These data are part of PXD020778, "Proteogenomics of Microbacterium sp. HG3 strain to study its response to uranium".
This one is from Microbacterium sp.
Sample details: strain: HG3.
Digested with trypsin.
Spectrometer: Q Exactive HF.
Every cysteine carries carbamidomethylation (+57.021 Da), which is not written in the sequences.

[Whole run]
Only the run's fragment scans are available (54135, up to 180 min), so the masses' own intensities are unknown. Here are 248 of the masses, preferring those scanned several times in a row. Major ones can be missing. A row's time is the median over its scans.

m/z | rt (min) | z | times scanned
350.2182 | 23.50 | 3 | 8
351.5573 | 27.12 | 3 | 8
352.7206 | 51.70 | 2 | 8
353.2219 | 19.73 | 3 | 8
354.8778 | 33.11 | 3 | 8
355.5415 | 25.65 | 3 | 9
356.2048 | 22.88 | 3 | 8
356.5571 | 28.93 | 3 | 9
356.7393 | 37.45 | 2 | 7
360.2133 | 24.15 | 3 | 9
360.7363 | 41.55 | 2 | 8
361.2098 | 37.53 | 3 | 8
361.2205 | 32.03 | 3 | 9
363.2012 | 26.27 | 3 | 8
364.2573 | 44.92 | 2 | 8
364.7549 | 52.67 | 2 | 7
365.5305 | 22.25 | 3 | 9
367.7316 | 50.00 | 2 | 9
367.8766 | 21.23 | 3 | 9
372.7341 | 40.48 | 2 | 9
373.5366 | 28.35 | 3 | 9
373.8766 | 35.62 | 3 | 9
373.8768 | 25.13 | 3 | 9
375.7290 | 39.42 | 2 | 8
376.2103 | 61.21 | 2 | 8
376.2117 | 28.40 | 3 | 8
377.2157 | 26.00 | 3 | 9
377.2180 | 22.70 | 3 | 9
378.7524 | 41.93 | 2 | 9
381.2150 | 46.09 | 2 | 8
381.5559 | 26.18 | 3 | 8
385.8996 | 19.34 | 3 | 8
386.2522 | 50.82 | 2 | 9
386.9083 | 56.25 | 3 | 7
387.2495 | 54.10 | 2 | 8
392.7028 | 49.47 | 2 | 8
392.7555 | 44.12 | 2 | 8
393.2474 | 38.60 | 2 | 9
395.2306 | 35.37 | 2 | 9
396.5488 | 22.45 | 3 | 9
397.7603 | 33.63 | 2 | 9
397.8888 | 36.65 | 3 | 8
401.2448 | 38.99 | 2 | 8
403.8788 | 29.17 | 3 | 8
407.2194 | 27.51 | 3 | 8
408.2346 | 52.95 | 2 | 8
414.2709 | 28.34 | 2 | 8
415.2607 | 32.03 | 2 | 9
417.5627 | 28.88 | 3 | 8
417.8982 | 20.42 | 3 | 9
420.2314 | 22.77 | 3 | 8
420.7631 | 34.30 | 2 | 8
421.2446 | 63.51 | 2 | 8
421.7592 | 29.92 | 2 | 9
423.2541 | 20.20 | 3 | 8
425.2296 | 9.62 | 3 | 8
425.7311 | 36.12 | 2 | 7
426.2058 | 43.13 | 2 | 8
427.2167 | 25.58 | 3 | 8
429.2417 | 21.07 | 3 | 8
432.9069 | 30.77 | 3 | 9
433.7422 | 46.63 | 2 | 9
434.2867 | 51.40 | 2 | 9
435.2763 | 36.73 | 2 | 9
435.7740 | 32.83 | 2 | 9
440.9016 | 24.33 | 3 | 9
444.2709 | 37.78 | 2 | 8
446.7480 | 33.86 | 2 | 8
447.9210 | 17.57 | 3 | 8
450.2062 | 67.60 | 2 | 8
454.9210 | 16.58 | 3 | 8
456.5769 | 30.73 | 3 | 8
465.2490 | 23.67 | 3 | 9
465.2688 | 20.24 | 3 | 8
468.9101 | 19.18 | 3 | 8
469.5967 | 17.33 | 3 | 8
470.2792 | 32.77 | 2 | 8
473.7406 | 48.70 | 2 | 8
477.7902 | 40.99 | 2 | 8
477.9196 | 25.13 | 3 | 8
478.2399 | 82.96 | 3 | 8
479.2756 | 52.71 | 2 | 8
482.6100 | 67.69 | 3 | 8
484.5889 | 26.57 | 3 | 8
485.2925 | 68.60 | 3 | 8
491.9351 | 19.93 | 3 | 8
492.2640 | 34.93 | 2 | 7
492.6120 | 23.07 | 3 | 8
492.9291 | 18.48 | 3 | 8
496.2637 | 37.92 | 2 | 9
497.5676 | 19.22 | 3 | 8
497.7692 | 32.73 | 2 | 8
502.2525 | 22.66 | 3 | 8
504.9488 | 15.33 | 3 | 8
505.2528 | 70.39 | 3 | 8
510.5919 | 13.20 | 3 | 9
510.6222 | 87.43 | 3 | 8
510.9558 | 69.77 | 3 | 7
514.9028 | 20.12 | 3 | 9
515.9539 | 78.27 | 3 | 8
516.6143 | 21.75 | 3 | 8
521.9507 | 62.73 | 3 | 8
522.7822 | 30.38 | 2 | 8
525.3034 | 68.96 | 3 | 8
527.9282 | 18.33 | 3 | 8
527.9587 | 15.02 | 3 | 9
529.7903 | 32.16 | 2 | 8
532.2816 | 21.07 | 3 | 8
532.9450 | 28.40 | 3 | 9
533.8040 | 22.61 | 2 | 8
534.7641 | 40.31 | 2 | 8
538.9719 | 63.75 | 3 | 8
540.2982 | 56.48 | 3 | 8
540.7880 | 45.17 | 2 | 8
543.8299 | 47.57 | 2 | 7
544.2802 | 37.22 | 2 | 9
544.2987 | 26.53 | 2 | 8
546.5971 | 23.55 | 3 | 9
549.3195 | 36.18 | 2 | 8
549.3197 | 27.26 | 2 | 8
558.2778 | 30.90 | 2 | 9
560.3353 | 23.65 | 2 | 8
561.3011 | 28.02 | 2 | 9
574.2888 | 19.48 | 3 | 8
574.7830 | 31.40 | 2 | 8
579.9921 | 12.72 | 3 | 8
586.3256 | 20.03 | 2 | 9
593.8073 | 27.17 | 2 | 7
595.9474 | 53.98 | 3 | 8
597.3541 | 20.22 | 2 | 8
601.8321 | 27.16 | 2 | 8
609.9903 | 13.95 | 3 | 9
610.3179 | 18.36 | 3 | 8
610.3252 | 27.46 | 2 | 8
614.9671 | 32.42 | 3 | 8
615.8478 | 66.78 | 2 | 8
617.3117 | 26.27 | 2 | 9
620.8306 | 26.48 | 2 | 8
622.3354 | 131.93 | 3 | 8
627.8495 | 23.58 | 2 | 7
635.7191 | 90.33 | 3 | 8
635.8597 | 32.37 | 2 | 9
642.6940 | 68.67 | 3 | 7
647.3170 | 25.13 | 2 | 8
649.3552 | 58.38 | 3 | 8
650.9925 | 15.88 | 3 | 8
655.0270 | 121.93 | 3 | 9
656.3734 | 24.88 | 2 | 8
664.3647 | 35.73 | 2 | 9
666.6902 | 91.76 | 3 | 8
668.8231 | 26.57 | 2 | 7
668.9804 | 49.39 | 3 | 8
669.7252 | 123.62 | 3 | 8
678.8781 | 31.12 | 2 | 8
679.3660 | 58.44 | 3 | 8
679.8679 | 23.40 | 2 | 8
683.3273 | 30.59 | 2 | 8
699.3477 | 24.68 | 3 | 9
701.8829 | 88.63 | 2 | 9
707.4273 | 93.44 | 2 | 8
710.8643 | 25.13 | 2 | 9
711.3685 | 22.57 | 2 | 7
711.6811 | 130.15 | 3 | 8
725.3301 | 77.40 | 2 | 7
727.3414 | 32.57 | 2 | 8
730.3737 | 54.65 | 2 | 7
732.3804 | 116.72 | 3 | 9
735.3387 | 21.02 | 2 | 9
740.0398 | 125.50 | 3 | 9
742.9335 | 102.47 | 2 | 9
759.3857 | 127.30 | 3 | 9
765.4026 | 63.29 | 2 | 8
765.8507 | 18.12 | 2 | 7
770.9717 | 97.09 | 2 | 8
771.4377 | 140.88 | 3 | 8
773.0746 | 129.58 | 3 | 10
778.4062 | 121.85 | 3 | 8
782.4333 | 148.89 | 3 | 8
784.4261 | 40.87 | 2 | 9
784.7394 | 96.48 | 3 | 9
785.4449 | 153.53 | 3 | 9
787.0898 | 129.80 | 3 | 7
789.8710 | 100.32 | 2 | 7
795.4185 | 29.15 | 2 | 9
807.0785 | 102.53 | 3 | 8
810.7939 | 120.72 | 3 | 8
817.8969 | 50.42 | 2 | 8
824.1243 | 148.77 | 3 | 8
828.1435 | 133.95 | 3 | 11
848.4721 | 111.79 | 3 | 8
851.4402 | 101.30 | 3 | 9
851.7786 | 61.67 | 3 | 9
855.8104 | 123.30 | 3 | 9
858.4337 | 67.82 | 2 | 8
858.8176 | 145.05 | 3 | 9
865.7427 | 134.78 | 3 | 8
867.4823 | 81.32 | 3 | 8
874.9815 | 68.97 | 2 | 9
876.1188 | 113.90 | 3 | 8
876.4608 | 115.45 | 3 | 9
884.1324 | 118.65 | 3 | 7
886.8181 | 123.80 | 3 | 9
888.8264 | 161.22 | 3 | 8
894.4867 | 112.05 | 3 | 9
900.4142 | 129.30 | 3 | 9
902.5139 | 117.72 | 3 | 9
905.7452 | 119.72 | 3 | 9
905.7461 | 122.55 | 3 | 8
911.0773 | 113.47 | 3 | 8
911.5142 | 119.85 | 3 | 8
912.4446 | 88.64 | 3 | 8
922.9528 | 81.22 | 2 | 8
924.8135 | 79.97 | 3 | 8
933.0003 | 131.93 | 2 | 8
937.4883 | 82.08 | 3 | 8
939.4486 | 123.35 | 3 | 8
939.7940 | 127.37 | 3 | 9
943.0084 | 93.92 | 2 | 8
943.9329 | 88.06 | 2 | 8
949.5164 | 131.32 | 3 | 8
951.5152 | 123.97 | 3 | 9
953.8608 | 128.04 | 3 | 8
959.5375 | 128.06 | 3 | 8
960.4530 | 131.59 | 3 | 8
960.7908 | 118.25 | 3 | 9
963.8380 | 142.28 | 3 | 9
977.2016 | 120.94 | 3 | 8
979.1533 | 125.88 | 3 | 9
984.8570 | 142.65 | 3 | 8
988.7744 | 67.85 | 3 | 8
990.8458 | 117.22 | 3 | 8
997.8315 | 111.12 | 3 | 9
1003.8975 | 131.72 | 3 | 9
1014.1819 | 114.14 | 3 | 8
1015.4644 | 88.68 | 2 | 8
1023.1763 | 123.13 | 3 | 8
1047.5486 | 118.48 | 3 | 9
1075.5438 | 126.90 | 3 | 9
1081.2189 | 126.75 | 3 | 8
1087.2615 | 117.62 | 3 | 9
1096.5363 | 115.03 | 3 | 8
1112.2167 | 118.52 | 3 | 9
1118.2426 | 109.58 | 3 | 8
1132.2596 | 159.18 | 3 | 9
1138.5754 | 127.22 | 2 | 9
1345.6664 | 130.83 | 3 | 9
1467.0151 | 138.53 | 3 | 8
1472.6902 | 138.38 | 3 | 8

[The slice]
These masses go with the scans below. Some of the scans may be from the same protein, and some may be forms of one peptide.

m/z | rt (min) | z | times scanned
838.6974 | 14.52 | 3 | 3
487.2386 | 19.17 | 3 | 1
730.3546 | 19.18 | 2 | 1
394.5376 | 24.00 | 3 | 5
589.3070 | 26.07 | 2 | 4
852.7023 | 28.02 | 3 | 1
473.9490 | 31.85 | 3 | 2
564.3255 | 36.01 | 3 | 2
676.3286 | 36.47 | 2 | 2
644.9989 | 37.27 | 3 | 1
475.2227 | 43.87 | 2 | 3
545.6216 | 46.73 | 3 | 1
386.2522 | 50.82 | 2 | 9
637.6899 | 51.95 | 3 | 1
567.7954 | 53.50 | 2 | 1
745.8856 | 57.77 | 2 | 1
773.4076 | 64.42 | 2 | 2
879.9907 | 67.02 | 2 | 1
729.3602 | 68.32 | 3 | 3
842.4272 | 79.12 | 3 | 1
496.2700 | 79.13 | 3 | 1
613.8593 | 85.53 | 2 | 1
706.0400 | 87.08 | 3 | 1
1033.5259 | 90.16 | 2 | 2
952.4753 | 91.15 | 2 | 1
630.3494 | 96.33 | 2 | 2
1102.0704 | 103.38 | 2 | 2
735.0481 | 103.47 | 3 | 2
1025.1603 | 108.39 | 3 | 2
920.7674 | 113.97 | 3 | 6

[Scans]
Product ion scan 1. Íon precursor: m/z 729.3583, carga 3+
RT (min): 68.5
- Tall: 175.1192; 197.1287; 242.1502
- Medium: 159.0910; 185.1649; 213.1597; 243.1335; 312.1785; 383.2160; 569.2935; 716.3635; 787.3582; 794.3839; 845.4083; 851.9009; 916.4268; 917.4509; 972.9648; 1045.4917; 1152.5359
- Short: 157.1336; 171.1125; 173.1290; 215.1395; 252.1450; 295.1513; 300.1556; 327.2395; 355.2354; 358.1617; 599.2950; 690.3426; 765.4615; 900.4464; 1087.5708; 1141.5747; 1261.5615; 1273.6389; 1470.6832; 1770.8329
Interpreted peaks:
* 175.1192 = y1 +R
* 312.1785 = y2 +H
* 383.2160 = y3 +A
* 569.2935 = y4 +W
* 716.3635 = y5 +F
* 845.4083 = y6 +E
* 1045.4917 = y8 +EA
* 1261.5615 = y10 +TD
* 794.3839 = y13^2+ +LGR
* 851.9009 = y14^2+ +D
* 972.9648 = y16^2+ +LE
* 242.1502 = b3 +AAV
* 355.2354 = b4 +L
* 599.2950 = b6 +ED
* 1141.5747 = b11
* 295.1513 = y2-NH3
* 327.2395 = a4
* 171.1125 = int. AV
* 185.1649 = int. VL-CO
* 213.1597 = int. VL
* 215.1395 = int. LE-CO
* 243.1335 = int. LE
* 358.1617 = int. LED
* 159.0910 = imm W
Hits:
- AAVLEDLGRTDEAEFWAHR [0.99]

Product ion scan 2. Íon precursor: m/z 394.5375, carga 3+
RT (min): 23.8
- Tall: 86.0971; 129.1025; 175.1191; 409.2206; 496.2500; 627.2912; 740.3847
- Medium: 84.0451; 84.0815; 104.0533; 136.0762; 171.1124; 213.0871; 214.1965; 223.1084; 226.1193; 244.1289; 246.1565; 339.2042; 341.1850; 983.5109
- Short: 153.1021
Interpreted peaks:
* 175.1191 = y1 +R
* 246.1565 = y2 +A
* 409.2206 = y3 +Y
* 496.2500 = y4 +S
* 627.2912 = y5 +M
* 740.3847 = y6 +L
* 983.5109 = y8 +DK
* 171.1124 = a2
* 213.0871 = int. PD
* 244.1289 = int. DK
* 341.1850 = int. PDK
* 84.0815 = imm K-NH3
* 86.0971 = imm L/I
* 104.0533 = imm M
* 136.0762 = imm Y
Hits:
- TPDKLMSYAR [0.99]

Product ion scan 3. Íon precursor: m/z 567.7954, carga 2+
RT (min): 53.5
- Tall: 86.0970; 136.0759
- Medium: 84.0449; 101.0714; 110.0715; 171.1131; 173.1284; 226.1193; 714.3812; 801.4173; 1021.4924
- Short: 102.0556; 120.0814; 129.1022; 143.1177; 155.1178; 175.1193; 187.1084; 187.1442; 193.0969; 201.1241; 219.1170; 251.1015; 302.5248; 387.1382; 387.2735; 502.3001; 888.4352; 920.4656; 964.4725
Interpreted peaks:
* 175.1193 = y1 +R
* 387.2735 = y3 +VL
* 502.3001 = y4 +D
* 714.3812 = y6 +PD
* 801.4173 = y7 +S
* 964.4725 = y8 +Y
* 1021.4924 = y9 +G
* 171.1131 = b2 +IG
* 143.1177 = a2
* 251.1015 = int. YS
* 86.0970 = imm L/I
* 136.0759 = imm Y
Hits:
- IGYSPDDVLR [0.99]

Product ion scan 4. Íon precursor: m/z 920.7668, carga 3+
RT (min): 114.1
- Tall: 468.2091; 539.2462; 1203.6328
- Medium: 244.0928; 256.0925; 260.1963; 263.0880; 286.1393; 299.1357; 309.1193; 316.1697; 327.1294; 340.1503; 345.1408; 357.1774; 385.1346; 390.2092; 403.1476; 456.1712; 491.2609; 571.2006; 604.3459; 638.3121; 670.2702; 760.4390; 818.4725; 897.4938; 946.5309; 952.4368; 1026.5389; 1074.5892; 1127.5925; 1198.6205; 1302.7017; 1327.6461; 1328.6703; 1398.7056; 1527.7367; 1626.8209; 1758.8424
Interpreted peaks:
* 260.1963 = y2 +IK
* 760.4390 = y6
* 897.4938 = y7 +H
* 1026.5389 = y8 +E
* 1127.5925 = y9 +T
* 1198.6205 = y10 +A
* 1327.6461 = y11 +E
* 1398.7056 = y12 +A
* 1527.7367 = y13 +E
* 1626.8209 = y14 +V
* 244.0928 = b3 +ADG
* 345.1408 = b4 +T
* 327.1294 = b4-H2O
* 456.1712 = b5-H2O
* 571.2006 = b6-H2O
* 670.2702 = b7-H2O
* 286.1393 = int. DVA
* 316.1697 = int. AIM
* 403.1476 = int. DGTE
Hits:
- ADGTEDVAIMMVEAEATEHSWNLIK [0.99]

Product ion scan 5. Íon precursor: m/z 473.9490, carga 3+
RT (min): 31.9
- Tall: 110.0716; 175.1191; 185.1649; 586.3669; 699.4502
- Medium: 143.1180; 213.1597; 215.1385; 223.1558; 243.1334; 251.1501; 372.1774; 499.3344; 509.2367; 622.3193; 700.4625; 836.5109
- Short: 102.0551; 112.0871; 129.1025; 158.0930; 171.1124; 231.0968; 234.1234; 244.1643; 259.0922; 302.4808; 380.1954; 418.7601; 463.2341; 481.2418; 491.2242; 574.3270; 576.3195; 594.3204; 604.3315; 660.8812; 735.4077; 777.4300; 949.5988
Interpreted peaks:
* 175.1191 = y1 +R
* 499.3344 = y4 +PVK
* 586.3669 = y5 +S
* 699.4502 = y6 +I
* 836.5109 = y7 +H
* 418.7601 = y7^2+
* 949.5988 = y8 +L
* 660.8812 = y11^2+ +LEE
* 213.1597 = b2 +VL
* 158.0930 = y1-NH3
* 185.1649 = a2
* 215.1385 = int. LE-CO
* 223.1558 = int. LH-CO
* 231.0968 = int. EE-CO
* 243.1334 = int. LE
* 251.1501 = int. LH
* 259.0922 = int. EE
* 372.1774 = int. LEE
* 380.1954 = int. ELH
* 509.2367 = int. EELH
* 102.0551 = imm E
* 110.0716 = imm H
* 112.0871 = imm R-NH3
Hits:
- VLEELHISPVKR [0.99]

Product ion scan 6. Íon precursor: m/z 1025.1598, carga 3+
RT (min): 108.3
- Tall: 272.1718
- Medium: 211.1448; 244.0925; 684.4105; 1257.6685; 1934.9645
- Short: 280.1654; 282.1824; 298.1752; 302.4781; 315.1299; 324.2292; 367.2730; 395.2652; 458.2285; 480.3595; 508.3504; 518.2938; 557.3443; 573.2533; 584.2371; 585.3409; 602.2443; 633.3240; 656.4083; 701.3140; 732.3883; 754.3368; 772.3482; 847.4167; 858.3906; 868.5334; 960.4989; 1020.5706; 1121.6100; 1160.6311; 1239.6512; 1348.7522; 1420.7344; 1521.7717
Interpreted peaks:
* 518.2938 = y5
* 633.3240 = y6 +D
* 732.3883 = y7 +V
* 847.4167 = y8 +D
* 960.4989 = y9 +I
* 1160.6311 = y11 +SL
* 1257.6685 = y12 +P
* 1420.7344 = y13 +Y
* 1521.7717 = y14 +T
* 244.0925 = b2 +DQ
* 315.1299 = b3 +A
* 602.2443 = b6 +DTA
* 701.3140 = b7 +V
* 772.3482 = b8 +A
* 1239.6512 = y12-H2O
* 584.2371 = b6-H2O
* 754.3368 = b8-H2O
* 280.1654 = int. PSL-H2O
* 298.1752 = int. PSL
Hits:
- DQADTAVAFANEYGVTYPSLIDVDTAQAK [0.99]
Another precursor seems to contribute: LAPLLGGFVPTGTTDAVDGAVTAQLHLADPR (3+, m/z 1025.21): y2 272.1718, b3 282.1824, b4 395.2652, b5 508.3504, b9 868.5334, y10 1121.6100

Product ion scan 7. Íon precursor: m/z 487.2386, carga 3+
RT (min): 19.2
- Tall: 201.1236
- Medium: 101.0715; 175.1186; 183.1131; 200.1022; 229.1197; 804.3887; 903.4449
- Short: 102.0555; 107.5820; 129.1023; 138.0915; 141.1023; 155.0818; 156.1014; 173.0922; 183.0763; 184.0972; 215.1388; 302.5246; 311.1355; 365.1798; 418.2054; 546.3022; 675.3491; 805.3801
Interpreted peaks:
* 175.1186 = y1 +R
* 418.2054 = y3 +NE
* 546.3022 = y4 +K
* 675.3491 = y5 +E
* 804.3887 = y6 +E
* 903.4449 = y7 +V
* 229.1197 = b2 +DL
* 201.1236 = a2
* 200.1022 = int. AQ
* 101.0715 = imm Q
* 102.0555 = imm E
Hits:
- DLEAQVEEKNER [0.99]

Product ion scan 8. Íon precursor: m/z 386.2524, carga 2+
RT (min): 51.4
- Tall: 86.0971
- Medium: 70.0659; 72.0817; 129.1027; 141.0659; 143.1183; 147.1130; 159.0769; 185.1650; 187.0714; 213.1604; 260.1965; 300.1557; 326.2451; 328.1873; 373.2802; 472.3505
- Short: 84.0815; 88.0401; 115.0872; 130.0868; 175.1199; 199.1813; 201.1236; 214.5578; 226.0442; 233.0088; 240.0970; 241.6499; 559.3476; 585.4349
Interpreted peaks:
* 147.1130 = y1 +K
* 260.1965 = y2 +L
* 373.2802 = y3 +L
* 472.3505 = y4 +V
* 585.4349 = y5 +L
* 187.0714 = b2 +AD
* 300.1557 = b3 +L
* 129.1027 = y1-H2O
* 130.0868 = y1-NH3
* 159.0769 = a2
* 185.1650 = int. LV-CO
* 213.1604 = int. LV
* 326.2451 = int. LVL
* 328.1873 = int. DLV
* 72.0817 = imm V
* 84.0815 = imm K-NH3
* 86.0971 = imm L/I
* 88.0401 = imm D
Hits:
- ADLVLLK [0.98]

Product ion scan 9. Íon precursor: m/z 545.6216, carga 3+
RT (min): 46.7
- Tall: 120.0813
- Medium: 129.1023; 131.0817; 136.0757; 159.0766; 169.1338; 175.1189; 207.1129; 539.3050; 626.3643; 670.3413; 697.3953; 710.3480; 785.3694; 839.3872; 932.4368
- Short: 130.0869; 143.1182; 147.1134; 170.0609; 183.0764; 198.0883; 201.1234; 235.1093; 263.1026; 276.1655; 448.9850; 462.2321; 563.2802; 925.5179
Interpreted peaks:
* 175.1189 = y1 +R
* 276.1655 = y2 +T
* 462.2321 = y4 +GE
* 563.2802 = y5 +T
* 710.3480 = y6 +F
* 839.3872 = y7 +E
* 626.3643 = b6
* 697.3953 = b7 +A
* 925.5179 = b9 +VE
* 131.0817 = int. TG-CO
* 159.0766 = int. TG
* 120.0813 = imm F
Hits:
- RALEGVAVEFTGETR [0.99]

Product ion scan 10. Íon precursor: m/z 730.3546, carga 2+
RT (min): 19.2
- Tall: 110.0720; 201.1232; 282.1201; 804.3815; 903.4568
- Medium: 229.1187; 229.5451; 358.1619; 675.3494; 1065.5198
The same neutral mass as scan 7, in a different charge state and at about the same time. Shared peaks include scan 7's b2, y5, y6 and y7.
Interpreted peaks:
* 675.3494 = y5
* 804.3815 = y6 +E
* 903.4568 = y7 +V
* 229.1187 = b2 +DL
* 358.1619 = b3 +E
* 201.1232 = a2
Hits:
- DLEAQVEEKNER [0.90]

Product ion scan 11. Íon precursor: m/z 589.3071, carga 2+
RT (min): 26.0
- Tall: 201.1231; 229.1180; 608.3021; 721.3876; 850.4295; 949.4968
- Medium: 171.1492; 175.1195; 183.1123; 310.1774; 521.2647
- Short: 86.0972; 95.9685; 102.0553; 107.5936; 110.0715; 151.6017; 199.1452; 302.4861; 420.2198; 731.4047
Interpreted peaks:
* 175.1195 = y1 +R
* 420.2198 = y4 +SSA
* 521.2647 = y5 +T
* 608.3021 = y6 +S
* 721.3876 = y7 +L
* 850.4295 = y8 +E
* 949.4968 = y9 +V
* 229.1180 = b2 +EV
* 310.1774 = b3-H2O
* 102.0553 = a1
* 201.1231 = a2
* 171.1492 = int. VV-CO
* 199.1452 = int. VV
* 86.0972 = imm L/I
Hits:
- EVVELSTSSAR [0.99]

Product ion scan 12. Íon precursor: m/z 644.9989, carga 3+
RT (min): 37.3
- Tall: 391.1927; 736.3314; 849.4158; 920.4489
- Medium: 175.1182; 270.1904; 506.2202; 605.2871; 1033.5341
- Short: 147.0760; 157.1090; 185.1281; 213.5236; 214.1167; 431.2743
Interpreted peaks:
* 175.1182 = y1 +R
* 391.1927 = y3 +SE
* 506.2202 = y4 +D
* 605.2871 = y5 +V
* 736.3314 = y6 +M
* 849.4158 = y7 +L
* 920.4489 = y8 +A
* 1033.5341 = y9 +I
* 270.1904 = b2 +RI
* 157.1090 = y1-H2O
* 185.1281 = int. IA
Hits:
- RISGKDDQIALMVDSER [0.99]

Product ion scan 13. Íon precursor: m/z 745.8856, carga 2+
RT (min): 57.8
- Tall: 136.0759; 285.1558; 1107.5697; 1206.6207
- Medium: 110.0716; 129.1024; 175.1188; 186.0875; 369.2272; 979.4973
Interpreted peaks:
* 175.1188 = y1 +R
* 369.2272 = y3 +PP
* 979.4973 = y9
* 1107.5697 = y11 +GA
* 1206.6207 = y12 +V
* 186.0875 = b2 +NA
* 285.1558 = b3 +V
* 136.0759 = imm Y
Hits:
- NAVVGAGYAAFTPPR [0.90]

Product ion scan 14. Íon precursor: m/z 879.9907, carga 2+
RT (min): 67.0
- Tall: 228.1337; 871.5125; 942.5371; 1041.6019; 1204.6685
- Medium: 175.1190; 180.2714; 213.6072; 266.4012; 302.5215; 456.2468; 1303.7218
Interpreted peaks:
* 175.1190 = y1 +R
* 871.5125 = y8
* 942.5371 = y9 +A
* 1041.6019 = y10 +V
* 1204.6685 = y11 +Y
* 1303.7218 = y12 +V
* 456.2468 = b4
* 228.1337 = int. VQ
Hits:
- EVVQVYVAPATSIVQR [0.90]

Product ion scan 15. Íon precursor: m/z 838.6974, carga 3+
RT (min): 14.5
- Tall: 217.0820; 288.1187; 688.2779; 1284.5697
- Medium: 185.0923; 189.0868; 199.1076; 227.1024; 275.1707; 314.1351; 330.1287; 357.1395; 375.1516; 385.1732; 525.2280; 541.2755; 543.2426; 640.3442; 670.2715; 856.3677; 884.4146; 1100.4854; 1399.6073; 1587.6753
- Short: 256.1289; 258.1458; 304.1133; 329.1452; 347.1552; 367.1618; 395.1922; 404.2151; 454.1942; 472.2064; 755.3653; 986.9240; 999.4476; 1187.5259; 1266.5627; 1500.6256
Interpreted peaks:
* 275.1707 = y2 +QK
* 404.2151 = y3 +E
* 541.2755 = y4 +H
* 640.3442 = y5 +V
* 755.3653 = y6 +D
* 884.4146 = y7 +E
* 999.4476 = y8 +D
* 1100.4854 = y9 +T
* 1187.5259 = y10 +S
* 1284.5697 = y11 +P
* 1399.6073 = y12 +D
* 1500.6256 = y13 +T
* 1587.6753 = y14 +S
* 217.0820 = b2 +TD
* 288.1187 = b3 +A
* 375.1516 = b4 +S
* 472.2064 = b5 +P
* 543.2426 = b6 +A
* 856.3677 = b9 +PES
* 258.1458 = y2-NH3
* 1266.5627 = y11-H2O
* 357.1395 = b4-H2O
* 454.1942 = b5-H2O
* 525.2280 = b6-H2O
* 189.0868 = a2
* 347.1552 = a4
* 185.0923 = int. SP
* 199.1076 = int. PE-CO
* 227.1024 = int. PE
* 256.1289 = int. ASP
* 304.1133 = int. STD
* 314.1351 = int. PES
* 385.1732 = int. APES
* 395.1922 = int. PAPE
Hits:
- TDASPAPESASTDPSTDEDVHEQK [0.99]

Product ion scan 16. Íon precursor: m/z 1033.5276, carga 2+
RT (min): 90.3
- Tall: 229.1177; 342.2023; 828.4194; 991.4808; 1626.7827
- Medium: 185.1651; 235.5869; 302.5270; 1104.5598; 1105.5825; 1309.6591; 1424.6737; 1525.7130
Interpreted peaks:
* 828.4194 = y7
* 991.4808 = y8 +Y
* 1104.5598 = y9 +L
* 229.1177 = b2 +VE
* 342.2023 = b3 +L
Hits:
- VELVTTDGFLYPNAELER [0.90]

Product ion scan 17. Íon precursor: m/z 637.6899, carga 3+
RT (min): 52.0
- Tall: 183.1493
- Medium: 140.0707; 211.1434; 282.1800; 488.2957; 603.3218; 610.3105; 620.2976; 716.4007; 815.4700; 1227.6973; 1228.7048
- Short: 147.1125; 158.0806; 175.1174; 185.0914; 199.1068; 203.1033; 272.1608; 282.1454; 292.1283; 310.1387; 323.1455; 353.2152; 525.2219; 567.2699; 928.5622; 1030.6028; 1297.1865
Interpreted peaks:
* 175.1174 = y1 +R
* 488.2957 = y4 +KQG
* 603.3218 = y5 +D
* 716.4007 = y6 +L
* 815.4700 = y7 +V
* 928.5622 = y8 +L
* 1227.6973 = y11 +PTT
* 310.1387 = b3-H2O
* 203.1033 = a2
* 282.1800 = int. PIA
* 353.2152 = int. PIAA
* 1228.7048 = y11 13C
Hits:
- ETPIAATPTTLVLDKQGR [0.45]
- ETPIAATPTTLVIDKQGR [0.45]

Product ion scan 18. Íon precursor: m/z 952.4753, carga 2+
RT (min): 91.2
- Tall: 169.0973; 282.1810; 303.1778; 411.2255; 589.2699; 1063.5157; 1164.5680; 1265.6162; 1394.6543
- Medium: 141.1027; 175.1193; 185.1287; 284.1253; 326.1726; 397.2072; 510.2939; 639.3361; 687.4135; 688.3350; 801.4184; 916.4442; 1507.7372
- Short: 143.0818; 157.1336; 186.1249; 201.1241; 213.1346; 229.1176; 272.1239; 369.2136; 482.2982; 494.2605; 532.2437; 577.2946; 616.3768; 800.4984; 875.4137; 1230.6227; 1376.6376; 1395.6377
Interpreted peaks:
* 175.1193 = y1 +R
* 303.1778 = y2 +Q
* 532.2437 = y5 +GGD
* 589.2699 = y6 +G
* 688.3350 = y7 +V
* 801.4184 = y8 +I
* 916.4442 = y9 +D
* 1063.5157 = y10 +F
* 1164.5680 = y11 +T
* 1265.6162 = y12 +T
* 1394.6543 = y13 +E
* 1507.7372 = y14 +L
* 229.1176 = b2 +LD
* 326.1726 = b3 +P
* 397.2072 = b4 +A
* 510.2939 = b5 +L
* 639.3361 = b6 +E
* 1376.6376 = y13-H2O
* 201.1241 = a2
* 369.2136 = a4
* 482.2982 = a5
* 141.1027 = int. PA-CO
* 157.1336 = int. AL-CO
* 169.0973 = int. PA
* 185.1287 = int. AL
* 282.1810 = int. PAL
* 284.1253 = int. DPA
* 411.2255 = int. PALE
Hits:
- LDPALETTFDIVGGGDQR [0.99]

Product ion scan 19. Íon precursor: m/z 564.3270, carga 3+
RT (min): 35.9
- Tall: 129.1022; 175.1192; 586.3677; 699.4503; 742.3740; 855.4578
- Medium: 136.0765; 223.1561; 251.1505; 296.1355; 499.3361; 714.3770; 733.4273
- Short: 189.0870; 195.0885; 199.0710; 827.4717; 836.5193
Against scan 5, this peptide measures about 271.13 Da heavier. Recurring here: scan 5's y1, y4, y5 and y6.
Interpreted peaks:
* 175.1192 = y1 +R
* 499.3361 = y4 +PVK
* 586.3677 = y5 +S
* 699.4503 = y6 +I
* 742.3740 = b6
* 855.4578 = b7 +L
* 714.3770 = a6
* 223.1561 = int. LH-CO
* 251.1505 = int. LH
Hits:
- DRVLEELHISPVKR [0.90]

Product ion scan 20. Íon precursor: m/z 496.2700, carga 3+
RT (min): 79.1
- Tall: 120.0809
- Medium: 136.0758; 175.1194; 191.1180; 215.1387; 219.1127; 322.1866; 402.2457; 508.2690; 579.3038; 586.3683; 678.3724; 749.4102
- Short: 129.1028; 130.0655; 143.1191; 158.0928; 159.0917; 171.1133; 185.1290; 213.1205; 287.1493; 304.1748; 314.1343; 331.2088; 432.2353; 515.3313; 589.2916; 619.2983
Interpreted peaks:
* 175.1194 = y1 +R
* 331.2088 = y3 +GV
* 402.2457 = y4 +A
* 515.3313 = y5 +I
* 586.3683 = y6 +A
* 219.1127 = b2 +AF
* 158.0928 = y1-NH3
* 191.1180 = a2
* 143.1191 = int. LG-CO
* 171.1133 = int. LG
* 185.1290 = int. AI
* 314.1343 = int. PTD
* 120.0809 = imm F
Hits:
- AFAPTDLGQAIAGVR [0.90]
Another precursor seems to contribute: ELAVFAWR (2+, m/z 496.27): y3 432.2353, y4 579.3038, y5 678.3724, y6 749.4102

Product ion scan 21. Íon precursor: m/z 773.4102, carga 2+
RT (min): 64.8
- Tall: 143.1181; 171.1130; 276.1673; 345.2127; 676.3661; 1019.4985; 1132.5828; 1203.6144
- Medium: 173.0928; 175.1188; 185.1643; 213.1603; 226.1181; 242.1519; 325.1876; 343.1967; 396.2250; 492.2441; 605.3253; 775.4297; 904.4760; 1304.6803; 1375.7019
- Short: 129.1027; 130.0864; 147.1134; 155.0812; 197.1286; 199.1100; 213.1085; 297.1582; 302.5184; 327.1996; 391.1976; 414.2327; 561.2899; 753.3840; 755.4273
Interpreted peaks:
* 175.1188 = y1 +R
* 276.1673 = y2 +T
* 391.1976 = y3 +D
* 492.2441 = y4 +T
* 605.3253 = y5 +L
* 676.3661 = y6 +A
* 775.4297 = y7 +V
* 904.4760 = y8 +E
* 1019.4985 = y9 +D
* 1132.5828 = y10 +L
* 1203.6144 = y11 +A
* 1304.6803 = y12 +T
* 1375.7019 = y13 +A
* 171.1130 = b2 +AV
* 242.1519 = b3 +A
* 343.1967 = b4 +T
* 414.2327 = b5 +A
* 325.1876 = b4-H2O
* 396.2250 = b5-H2O
* 753.3840 = b8-H2O
* 143.1181 = a2
* 155.0812 = int. AT-H2O
* 173.0928 = int. AT
Hits:
- AVATALDEVALTDTR [0.99]

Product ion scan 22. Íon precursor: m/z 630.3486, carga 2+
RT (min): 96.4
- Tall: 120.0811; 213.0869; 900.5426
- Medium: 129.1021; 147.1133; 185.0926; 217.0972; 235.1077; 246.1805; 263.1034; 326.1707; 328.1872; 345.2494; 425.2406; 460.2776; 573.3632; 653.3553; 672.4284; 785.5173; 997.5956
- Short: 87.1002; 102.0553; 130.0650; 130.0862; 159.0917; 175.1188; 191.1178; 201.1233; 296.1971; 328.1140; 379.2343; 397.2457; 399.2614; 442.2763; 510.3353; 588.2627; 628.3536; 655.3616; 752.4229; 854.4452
Interpreted peaks:
* 147.1133 = y1 +K
* 246.1805 = y2 +V
* 345.2494 = y3 +V
* 460.2776 = y4 +D
* 573.3632 = y5 +L
* 672.4284 = y6 +V
* 785.5173 = y7 +L
* 900.5426 = y8 +D
* 997.5956 = y9 +P
* 263.1034 = b2 +FD
* 588.2627 = b5 +PDL
* 129.1021 = y1-H2O
* 130.0862 = y1-NH3
* 235.1077 = a2
* 185.0926 = int. DP-CO
* 213.0869 = int. DP
* 326.1707 = int. PDL
* 328.1140 = int. DPD
* 328.1872 = int. DLV
* 425.2406 = int. PDLV
* 653.3553 = int. PDLVLD
* 120.0811 = imm F
Hits:
- FDPDLVLDVVK [0.99]

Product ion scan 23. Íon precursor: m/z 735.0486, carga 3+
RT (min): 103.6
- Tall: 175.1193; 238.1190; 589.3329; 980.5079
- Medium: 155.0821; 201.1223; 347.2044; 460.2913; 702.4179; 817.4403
Interpreted peaks:
* 175.1193 = y1 +R
* 347.2044 = y3 +AT
* 460.2913 = y4 +L
* 589.3329 = y5 +E
* 702.4179 = y6 +L
* 817.4403 = y7 +D
* 980.5079 = y8 +Y
* 155.0821 = int. PG
* 201.1223 = int. VT
Hits:
- LGYTSFVTPGTVYDLELATR [0.90]

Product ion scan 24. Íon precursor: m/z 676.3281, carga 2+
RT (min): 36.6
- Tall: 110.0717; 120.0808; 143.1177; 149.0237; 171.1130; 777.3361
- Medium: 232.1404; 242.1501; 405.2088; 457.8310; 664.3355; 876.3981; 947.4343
Interpreted peaks:
* 232.1404 = y2 +GR
* 777.3361 = y7
* 876.3981 = y8 +V
* 947.4343 = y9 +A
* 171.1130 = b2 +VA
* 242.1501 = b3 +A
* 405.2088 = b4 +Y
* 143.1177 = a2
Hits:
- VAAYAVVTDDDGR [0.99]

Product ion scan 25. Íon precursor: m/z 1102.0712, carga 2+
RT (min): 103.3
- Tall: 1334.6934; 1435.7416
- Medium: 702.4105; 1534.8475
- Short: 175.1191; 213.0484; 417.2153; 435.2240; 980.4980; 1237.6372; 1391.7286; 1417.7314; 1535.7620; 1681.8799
Same neutral mass as scan 23, at another charge and at about the same time. Shared peaks include scan 23's y1, y6 and y8.
Interpreted peaks:
* 175.1191 = y1 +R
* 702.4105 = y6
* 980.4980 = y8 +YD
* 1237.6372 = y11 +GTV
* 1334.6934 = y12 +P
* 1435.7416 = y13 +T
* 1681.8799 = y15 +FV
* 435.2240 = b4
* 1417.7314 = y13-H2O
* 417.2153 = b4-H2O
Hits:
- LGYTSFVTPGTVYDLELATR [0.90]

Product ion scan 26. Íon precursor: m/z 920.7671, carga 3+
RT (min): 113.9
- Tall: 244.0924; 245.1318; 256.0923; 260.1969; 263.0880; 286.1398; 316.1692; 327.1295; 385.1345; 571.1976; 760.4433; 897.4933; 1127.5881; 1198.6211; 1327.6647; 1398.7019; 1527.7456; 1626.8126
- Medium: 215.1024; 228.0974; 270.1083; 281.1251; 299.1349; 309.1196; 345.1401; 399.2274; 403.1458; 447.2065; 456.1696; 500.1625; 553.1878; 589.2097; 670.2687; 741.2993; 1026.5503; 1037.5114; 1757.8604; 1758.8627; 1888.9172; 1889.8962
The same precursor as scan 4 and at about the same time. The peaks in common include scan 4's y2, y7, y9, y10, y11, y12, y13 and y14.
Interpreted peaks:
* 260.1969 = y2 +IK
* 897.4933 = y7
* 1127.5881 = y9 +TE
* 1198.6211 = y10 +A
* 1327.6647 = y11 +E
* 1398.7019 = y12 +A
* 1527.7456 = y13 +E
* 1626.8126 = y14 +V
* 1757.8604 = y15 +M
* 244.0924 = b3 +ADG
* 345.1401 = b4 +T
* 589.2097 = b6 +ED
* 327.1295 = b4-H2O
* 456.1696 = b5-H2O
* 571.1976 = b6-H2O
* 670.2687 = b7-H2O
* 741.2993 = b8-H2O
* 215.1024 = int. DV
* 245.1318 = int. IM
* 263.0880 = int. MM
* 286.1398 = int. DVA
* 316.1692 = int. AIM
* 399.2274 = int. DVAI
* 403.1458 = int. DGTE
* 447.2065 = int. AIMM
* 1758.8627 = y15 13C
Hits:
- ADGTEDVAIMMVEAEATEHSWNLIK [0.99]

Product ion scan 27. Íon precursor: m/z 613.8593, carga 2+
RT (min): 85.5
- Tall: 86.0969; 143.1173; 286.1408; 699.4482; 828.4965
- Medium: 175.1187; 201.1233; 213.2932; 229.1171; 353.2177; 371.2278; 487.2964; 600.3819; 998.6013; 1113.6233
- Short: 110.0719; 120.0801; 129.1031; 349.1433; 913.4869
Interpreted peaks:
* 175.1187 = y1 +R
* 487.2964 = y4 +QAL
* 600.3819 = y5 +I
* 699.4482 = y6 +V
* 828.4965 = y7 +E
* 998.6013 = y9 +GI
* 1113.6233 = y10 +D
* 229.1171 = b2 +LD
* 286.1408 = b3 +G
* 201.1233 = a2
* 86.0969 = imm L/I
Hits:
- LDGIEVIQALR [0.99]

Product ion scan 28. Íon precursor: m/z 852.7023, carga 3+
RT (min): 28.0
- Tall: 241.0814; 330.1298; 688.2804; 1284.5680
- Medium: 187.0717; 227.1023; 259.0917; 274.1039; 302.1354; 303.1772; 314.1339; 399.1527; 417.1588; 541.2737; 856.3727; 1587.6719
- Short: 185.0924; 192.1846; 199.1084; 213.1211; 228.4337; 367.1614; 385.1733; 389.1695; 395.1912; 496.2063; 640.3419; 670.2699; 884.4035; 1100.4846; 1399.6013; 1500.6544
Against scan 15, this peptide measures about 42.01 Da heavier. Shared peaks include scan 15's y4, y5, y7, y9, y11, y12, y13 and y14. Moved by the same mass: scan 15's b2 to 259.0917, b3 to 330.1298, b4 to 417.1588.
Interpreted peaks:
* 541.2737 = y4
* 640.3419 = y5 +V
* 884.4035 = y7 +ED
* 1100.4846 = y9 +TD
* 1284.5680 = y11 +PS
* 1399.6013 = y12 +D
* 1500.6544 = y13 +T
* 1587.6719 = y14 +S
* 259.0917 = b2 +(+42.01)-TD
* 330.1298 = b3 +A
* 417.1588 = b4 +S
* 241.0814 = b2-H2O
* 399.1527 = b4-H2O
* 496.2063 = b5-H2O
* 302.1354 = a3
* 389.1695 = a4
* 185.0924 = int. SP
* 187.0717 = int. DA
* 199.1084 = int. PE-CO
* 227.1023 = int. PE
* 274.1039 = int. DAS
* 314.1339 = int. PES
* 385.1733 = int. APES
* 395.1912 = int. PAPE
Hits:
- (+42.01)-TDASPAPESASTDPSTDEDVHEQK [0.90]

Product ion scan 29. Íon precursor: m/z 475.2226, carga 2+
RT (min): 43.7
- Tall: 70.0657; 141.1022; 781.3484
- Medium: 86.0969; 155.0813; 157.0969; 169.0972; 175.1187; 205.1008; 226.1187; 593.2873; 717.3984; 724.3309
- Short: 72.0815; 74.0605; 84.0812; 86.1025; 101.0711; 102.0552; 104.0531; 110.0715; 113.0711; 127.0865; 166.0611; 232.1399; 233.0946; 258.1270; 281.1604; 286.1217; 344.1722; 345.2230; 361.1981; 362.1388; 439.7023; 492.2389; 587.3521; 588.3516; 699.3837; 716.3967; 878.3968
Interpreted peaks:
* 175.1187 = y1 +R
* 361.1981 = y2 +W
* 492.2389 = y3 +M
* 593.2873 = y4 +T
* 724.3309 = y5 +M
* 781.3484 = y6 +G
* 878.3968 = y7 +P
* 439.7023 = y7^2+
* 169.0972 = b2 +AP
* 226.1187 = b3 +G
* 344.1722 = y2-NH3
* 141.1022 = a2
* 127.0865 = int. PG-CO
* 155.0813 = int. PG
* 205.1008 = int. MT-CO
* 233.0946 = int. MT
* 286.1217 = int. PGM
* 70.0657 = imm P
* 74.0605 = imm T
* 104.0531 = imm M
Hits:
- APGMTMWR [0.99]

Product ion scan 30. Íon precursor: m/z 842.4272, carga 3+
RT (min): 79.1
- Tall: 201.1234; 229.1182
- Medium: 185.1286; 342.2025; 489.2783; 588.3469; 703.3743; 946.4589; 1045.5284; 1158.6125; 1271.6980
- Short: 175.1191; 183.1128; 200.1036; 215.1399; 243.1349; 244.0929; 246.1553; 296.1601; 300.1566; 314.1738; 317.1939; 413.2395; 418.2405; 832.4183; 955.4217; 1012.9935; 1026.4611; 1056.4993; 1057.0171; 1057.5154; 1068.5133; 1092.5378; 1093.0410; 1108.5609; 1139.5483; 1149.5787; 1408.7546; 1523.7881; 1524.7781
Interpreted peaks:
* 175.1191 = y1 +R
* 246.1553 = y2 +A
* 317.1939 = y3 +A
* 418.2405 = y4 +T
* 489.2783 = y5 +A
* 588.3469 = y6 +V
* 703.3743 = y7 +D
* 832.4183 = y8 +E
* 946.4589 = y9 +N
* 1045.5284 = y10 +V
* 1158.6125 = y11 +I
* 1271.6980 = y12 +L
* 1408.7546 = y13 +H
* 1523.7881 = y14 +D
* 1057.0171 = y19^2+
* 1092.5378 = y20^2+ +A
* 229.1182 = b2 +VE
* 342.2025 = b3 +L
* 413.2395 = b4 +A
* 1012.9935 = y18-NH3^2+
* 201.1234 = a2
* 185.1286 = int. LA
* 200.1036 = int. AQ
* 215.1399 = int. EL-CO
* 243.1349 = int. EL
* 244.0929 = int. NE
* 296.1601 = int. ELA-H2O
* 314.1738 = int. ELA
* 1057.5154 = y19^2+ 13C
* 1093.0410 = y20^2+ 13C
Hits:
- VELAAQNEFDHLIVNEDVATAAR [0.99]

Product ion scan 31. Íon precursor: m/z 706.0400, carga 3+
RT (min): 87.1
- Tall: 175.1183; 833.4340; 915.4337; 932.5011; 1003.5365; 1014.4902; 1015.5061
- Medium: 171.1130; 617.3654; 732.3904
Interpreted peaks:
* 175.1183 = y1 +R
* 617.3654 = y5
* 732.3904 = y6 +D
* 833.4340 = y7 +T
* 932.5011 = y8 +V
* 1003.5365 = y9 +A
* 915.4337 = b8
* 1014.4902 = b9 +V
* 171.1130 = int. VA
Hits:
- RLEWSDAGVVAVTDELTVR [0.90]

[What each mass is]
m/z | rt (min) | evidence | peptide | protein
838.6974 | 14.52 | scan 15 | TDASPAPESASTDPSTDEDVHEQK | -
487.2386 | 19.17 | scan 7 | DLEAQVEEKNER | purE
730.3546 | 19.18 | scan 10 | DLEAQVEEKNER | purE
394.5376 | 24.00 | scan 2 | TPDKLMSYAR | purE
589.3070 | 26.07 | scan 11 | EVVELSTSSAR | gmk
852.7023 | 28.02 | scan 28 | (+42.01)-TDASPAPESASTDPSTDEDVHEQK | -
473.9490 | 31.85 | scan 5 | VLEELHISPVKR | gmk
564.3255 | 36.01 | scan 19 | DRVLEELHISPVKR | gmk
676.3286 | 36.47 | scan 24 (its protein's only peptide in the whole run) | VAAYAVVTDDDGR | NUDIX hydrolase (A0AAJ5VBD5) (rests on one peptide)
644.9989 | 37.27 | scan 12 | RISGKDDQIALMVDSER | Primosomal protein (A0AAJ5VDH8)
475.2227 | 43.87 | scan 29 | APGMTMWR | ctaD1
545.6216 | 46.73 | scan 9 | RALEGVAVEFTGETR | -
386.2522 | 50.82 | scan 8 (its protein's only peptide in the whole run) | ADLVLLK | Amidohydrolase (A0A2T7WPU1) (rests on one peptide)
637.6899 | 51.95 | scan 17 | ETPIAATPTTLVLDKQGR (I or L uncertain) | Thiol-disulfide isomerase (A0A4Y4B5P8)
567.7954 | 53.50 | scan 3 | IGYSPDDVLR | LysR family transcriptional regulator (A0AAJ6AQG6)
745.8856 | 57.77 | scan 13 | NAVVGAGYAAFTPPR | -
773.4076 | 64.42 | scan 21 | AVATALDEVALTDTR | -
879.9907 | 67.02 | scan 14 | EVVQVYVAPATSIVQR | -
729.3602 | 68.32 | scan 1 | AAVLEDLGRTDEAEFWAHR | Primosomal protein (A0AAJ5VDH8)
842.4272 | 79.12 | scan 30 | VELAAQNEFDHLIVNEDVATAAR | gmk
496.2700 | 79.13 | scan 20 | AFAPTDLGQAIAGVR | -
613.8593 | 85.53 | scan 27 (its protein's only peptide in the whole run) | LDGIEVIQALR | DNA-binding response regulator (A0A4Y4BC18) (rests on one peptide)
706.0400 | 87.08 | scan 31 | RLEWSDAGVVAVTDELTVR | -
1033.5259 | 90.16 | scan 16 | VELVTTDGFLYPNAELER | coaA
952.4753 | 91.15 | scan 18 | LDPALETTFDIVGGGDQR | -
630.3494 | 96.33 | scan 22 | FDPDLVLDVVK | -
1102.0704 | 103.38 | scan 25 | LGYTSFVTPGTVYDLELATR | -
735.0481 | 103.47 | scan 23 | LGYTSFVTPGTVYDLELATR | -
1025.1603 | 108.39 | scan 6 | DQADTAVAFANEYGVTYPSLIDVDTAQAK | Thiol-disulfide isomerase (A0A4Y4B5P8)
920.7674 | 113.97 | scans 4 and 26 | ADGTEDVAIMMVEAEATEHSWNLIK | -

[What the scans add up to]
- Scans 1 and 12: 2 peptides of Primosomal protein (PWF71_06030, A0AAJ5VDH8, Microbacterium maritypicum). These scans cover residues 430-446 and 517-535 of its 631 residues.
- Scans 2, 7 and 10: 2 peptides of N5-carboxyaminoimidazole ribonucleotide mutase (purE, A0A4Y4B8S4, Microbacterium maritypicum). These scans cover residues 50-59 and 155-166 of its 171 residues.
- Scans 5, 11, 19 and 30: 4 peptides of Guanylate kinase (gmk, A0ACD4BBA9, Microbacterium maritypicum). These scans cover residues 77-90 and 270-303 of its 303 residues.
- Scans 6 and 17: 2 peptides of Thiol-disulfide isomerase (MLI01_20600, A0A4Y4B5P8, Microbacterium maritypicum). These scans cover residues 138-166 and 172-189 of its 216 residues.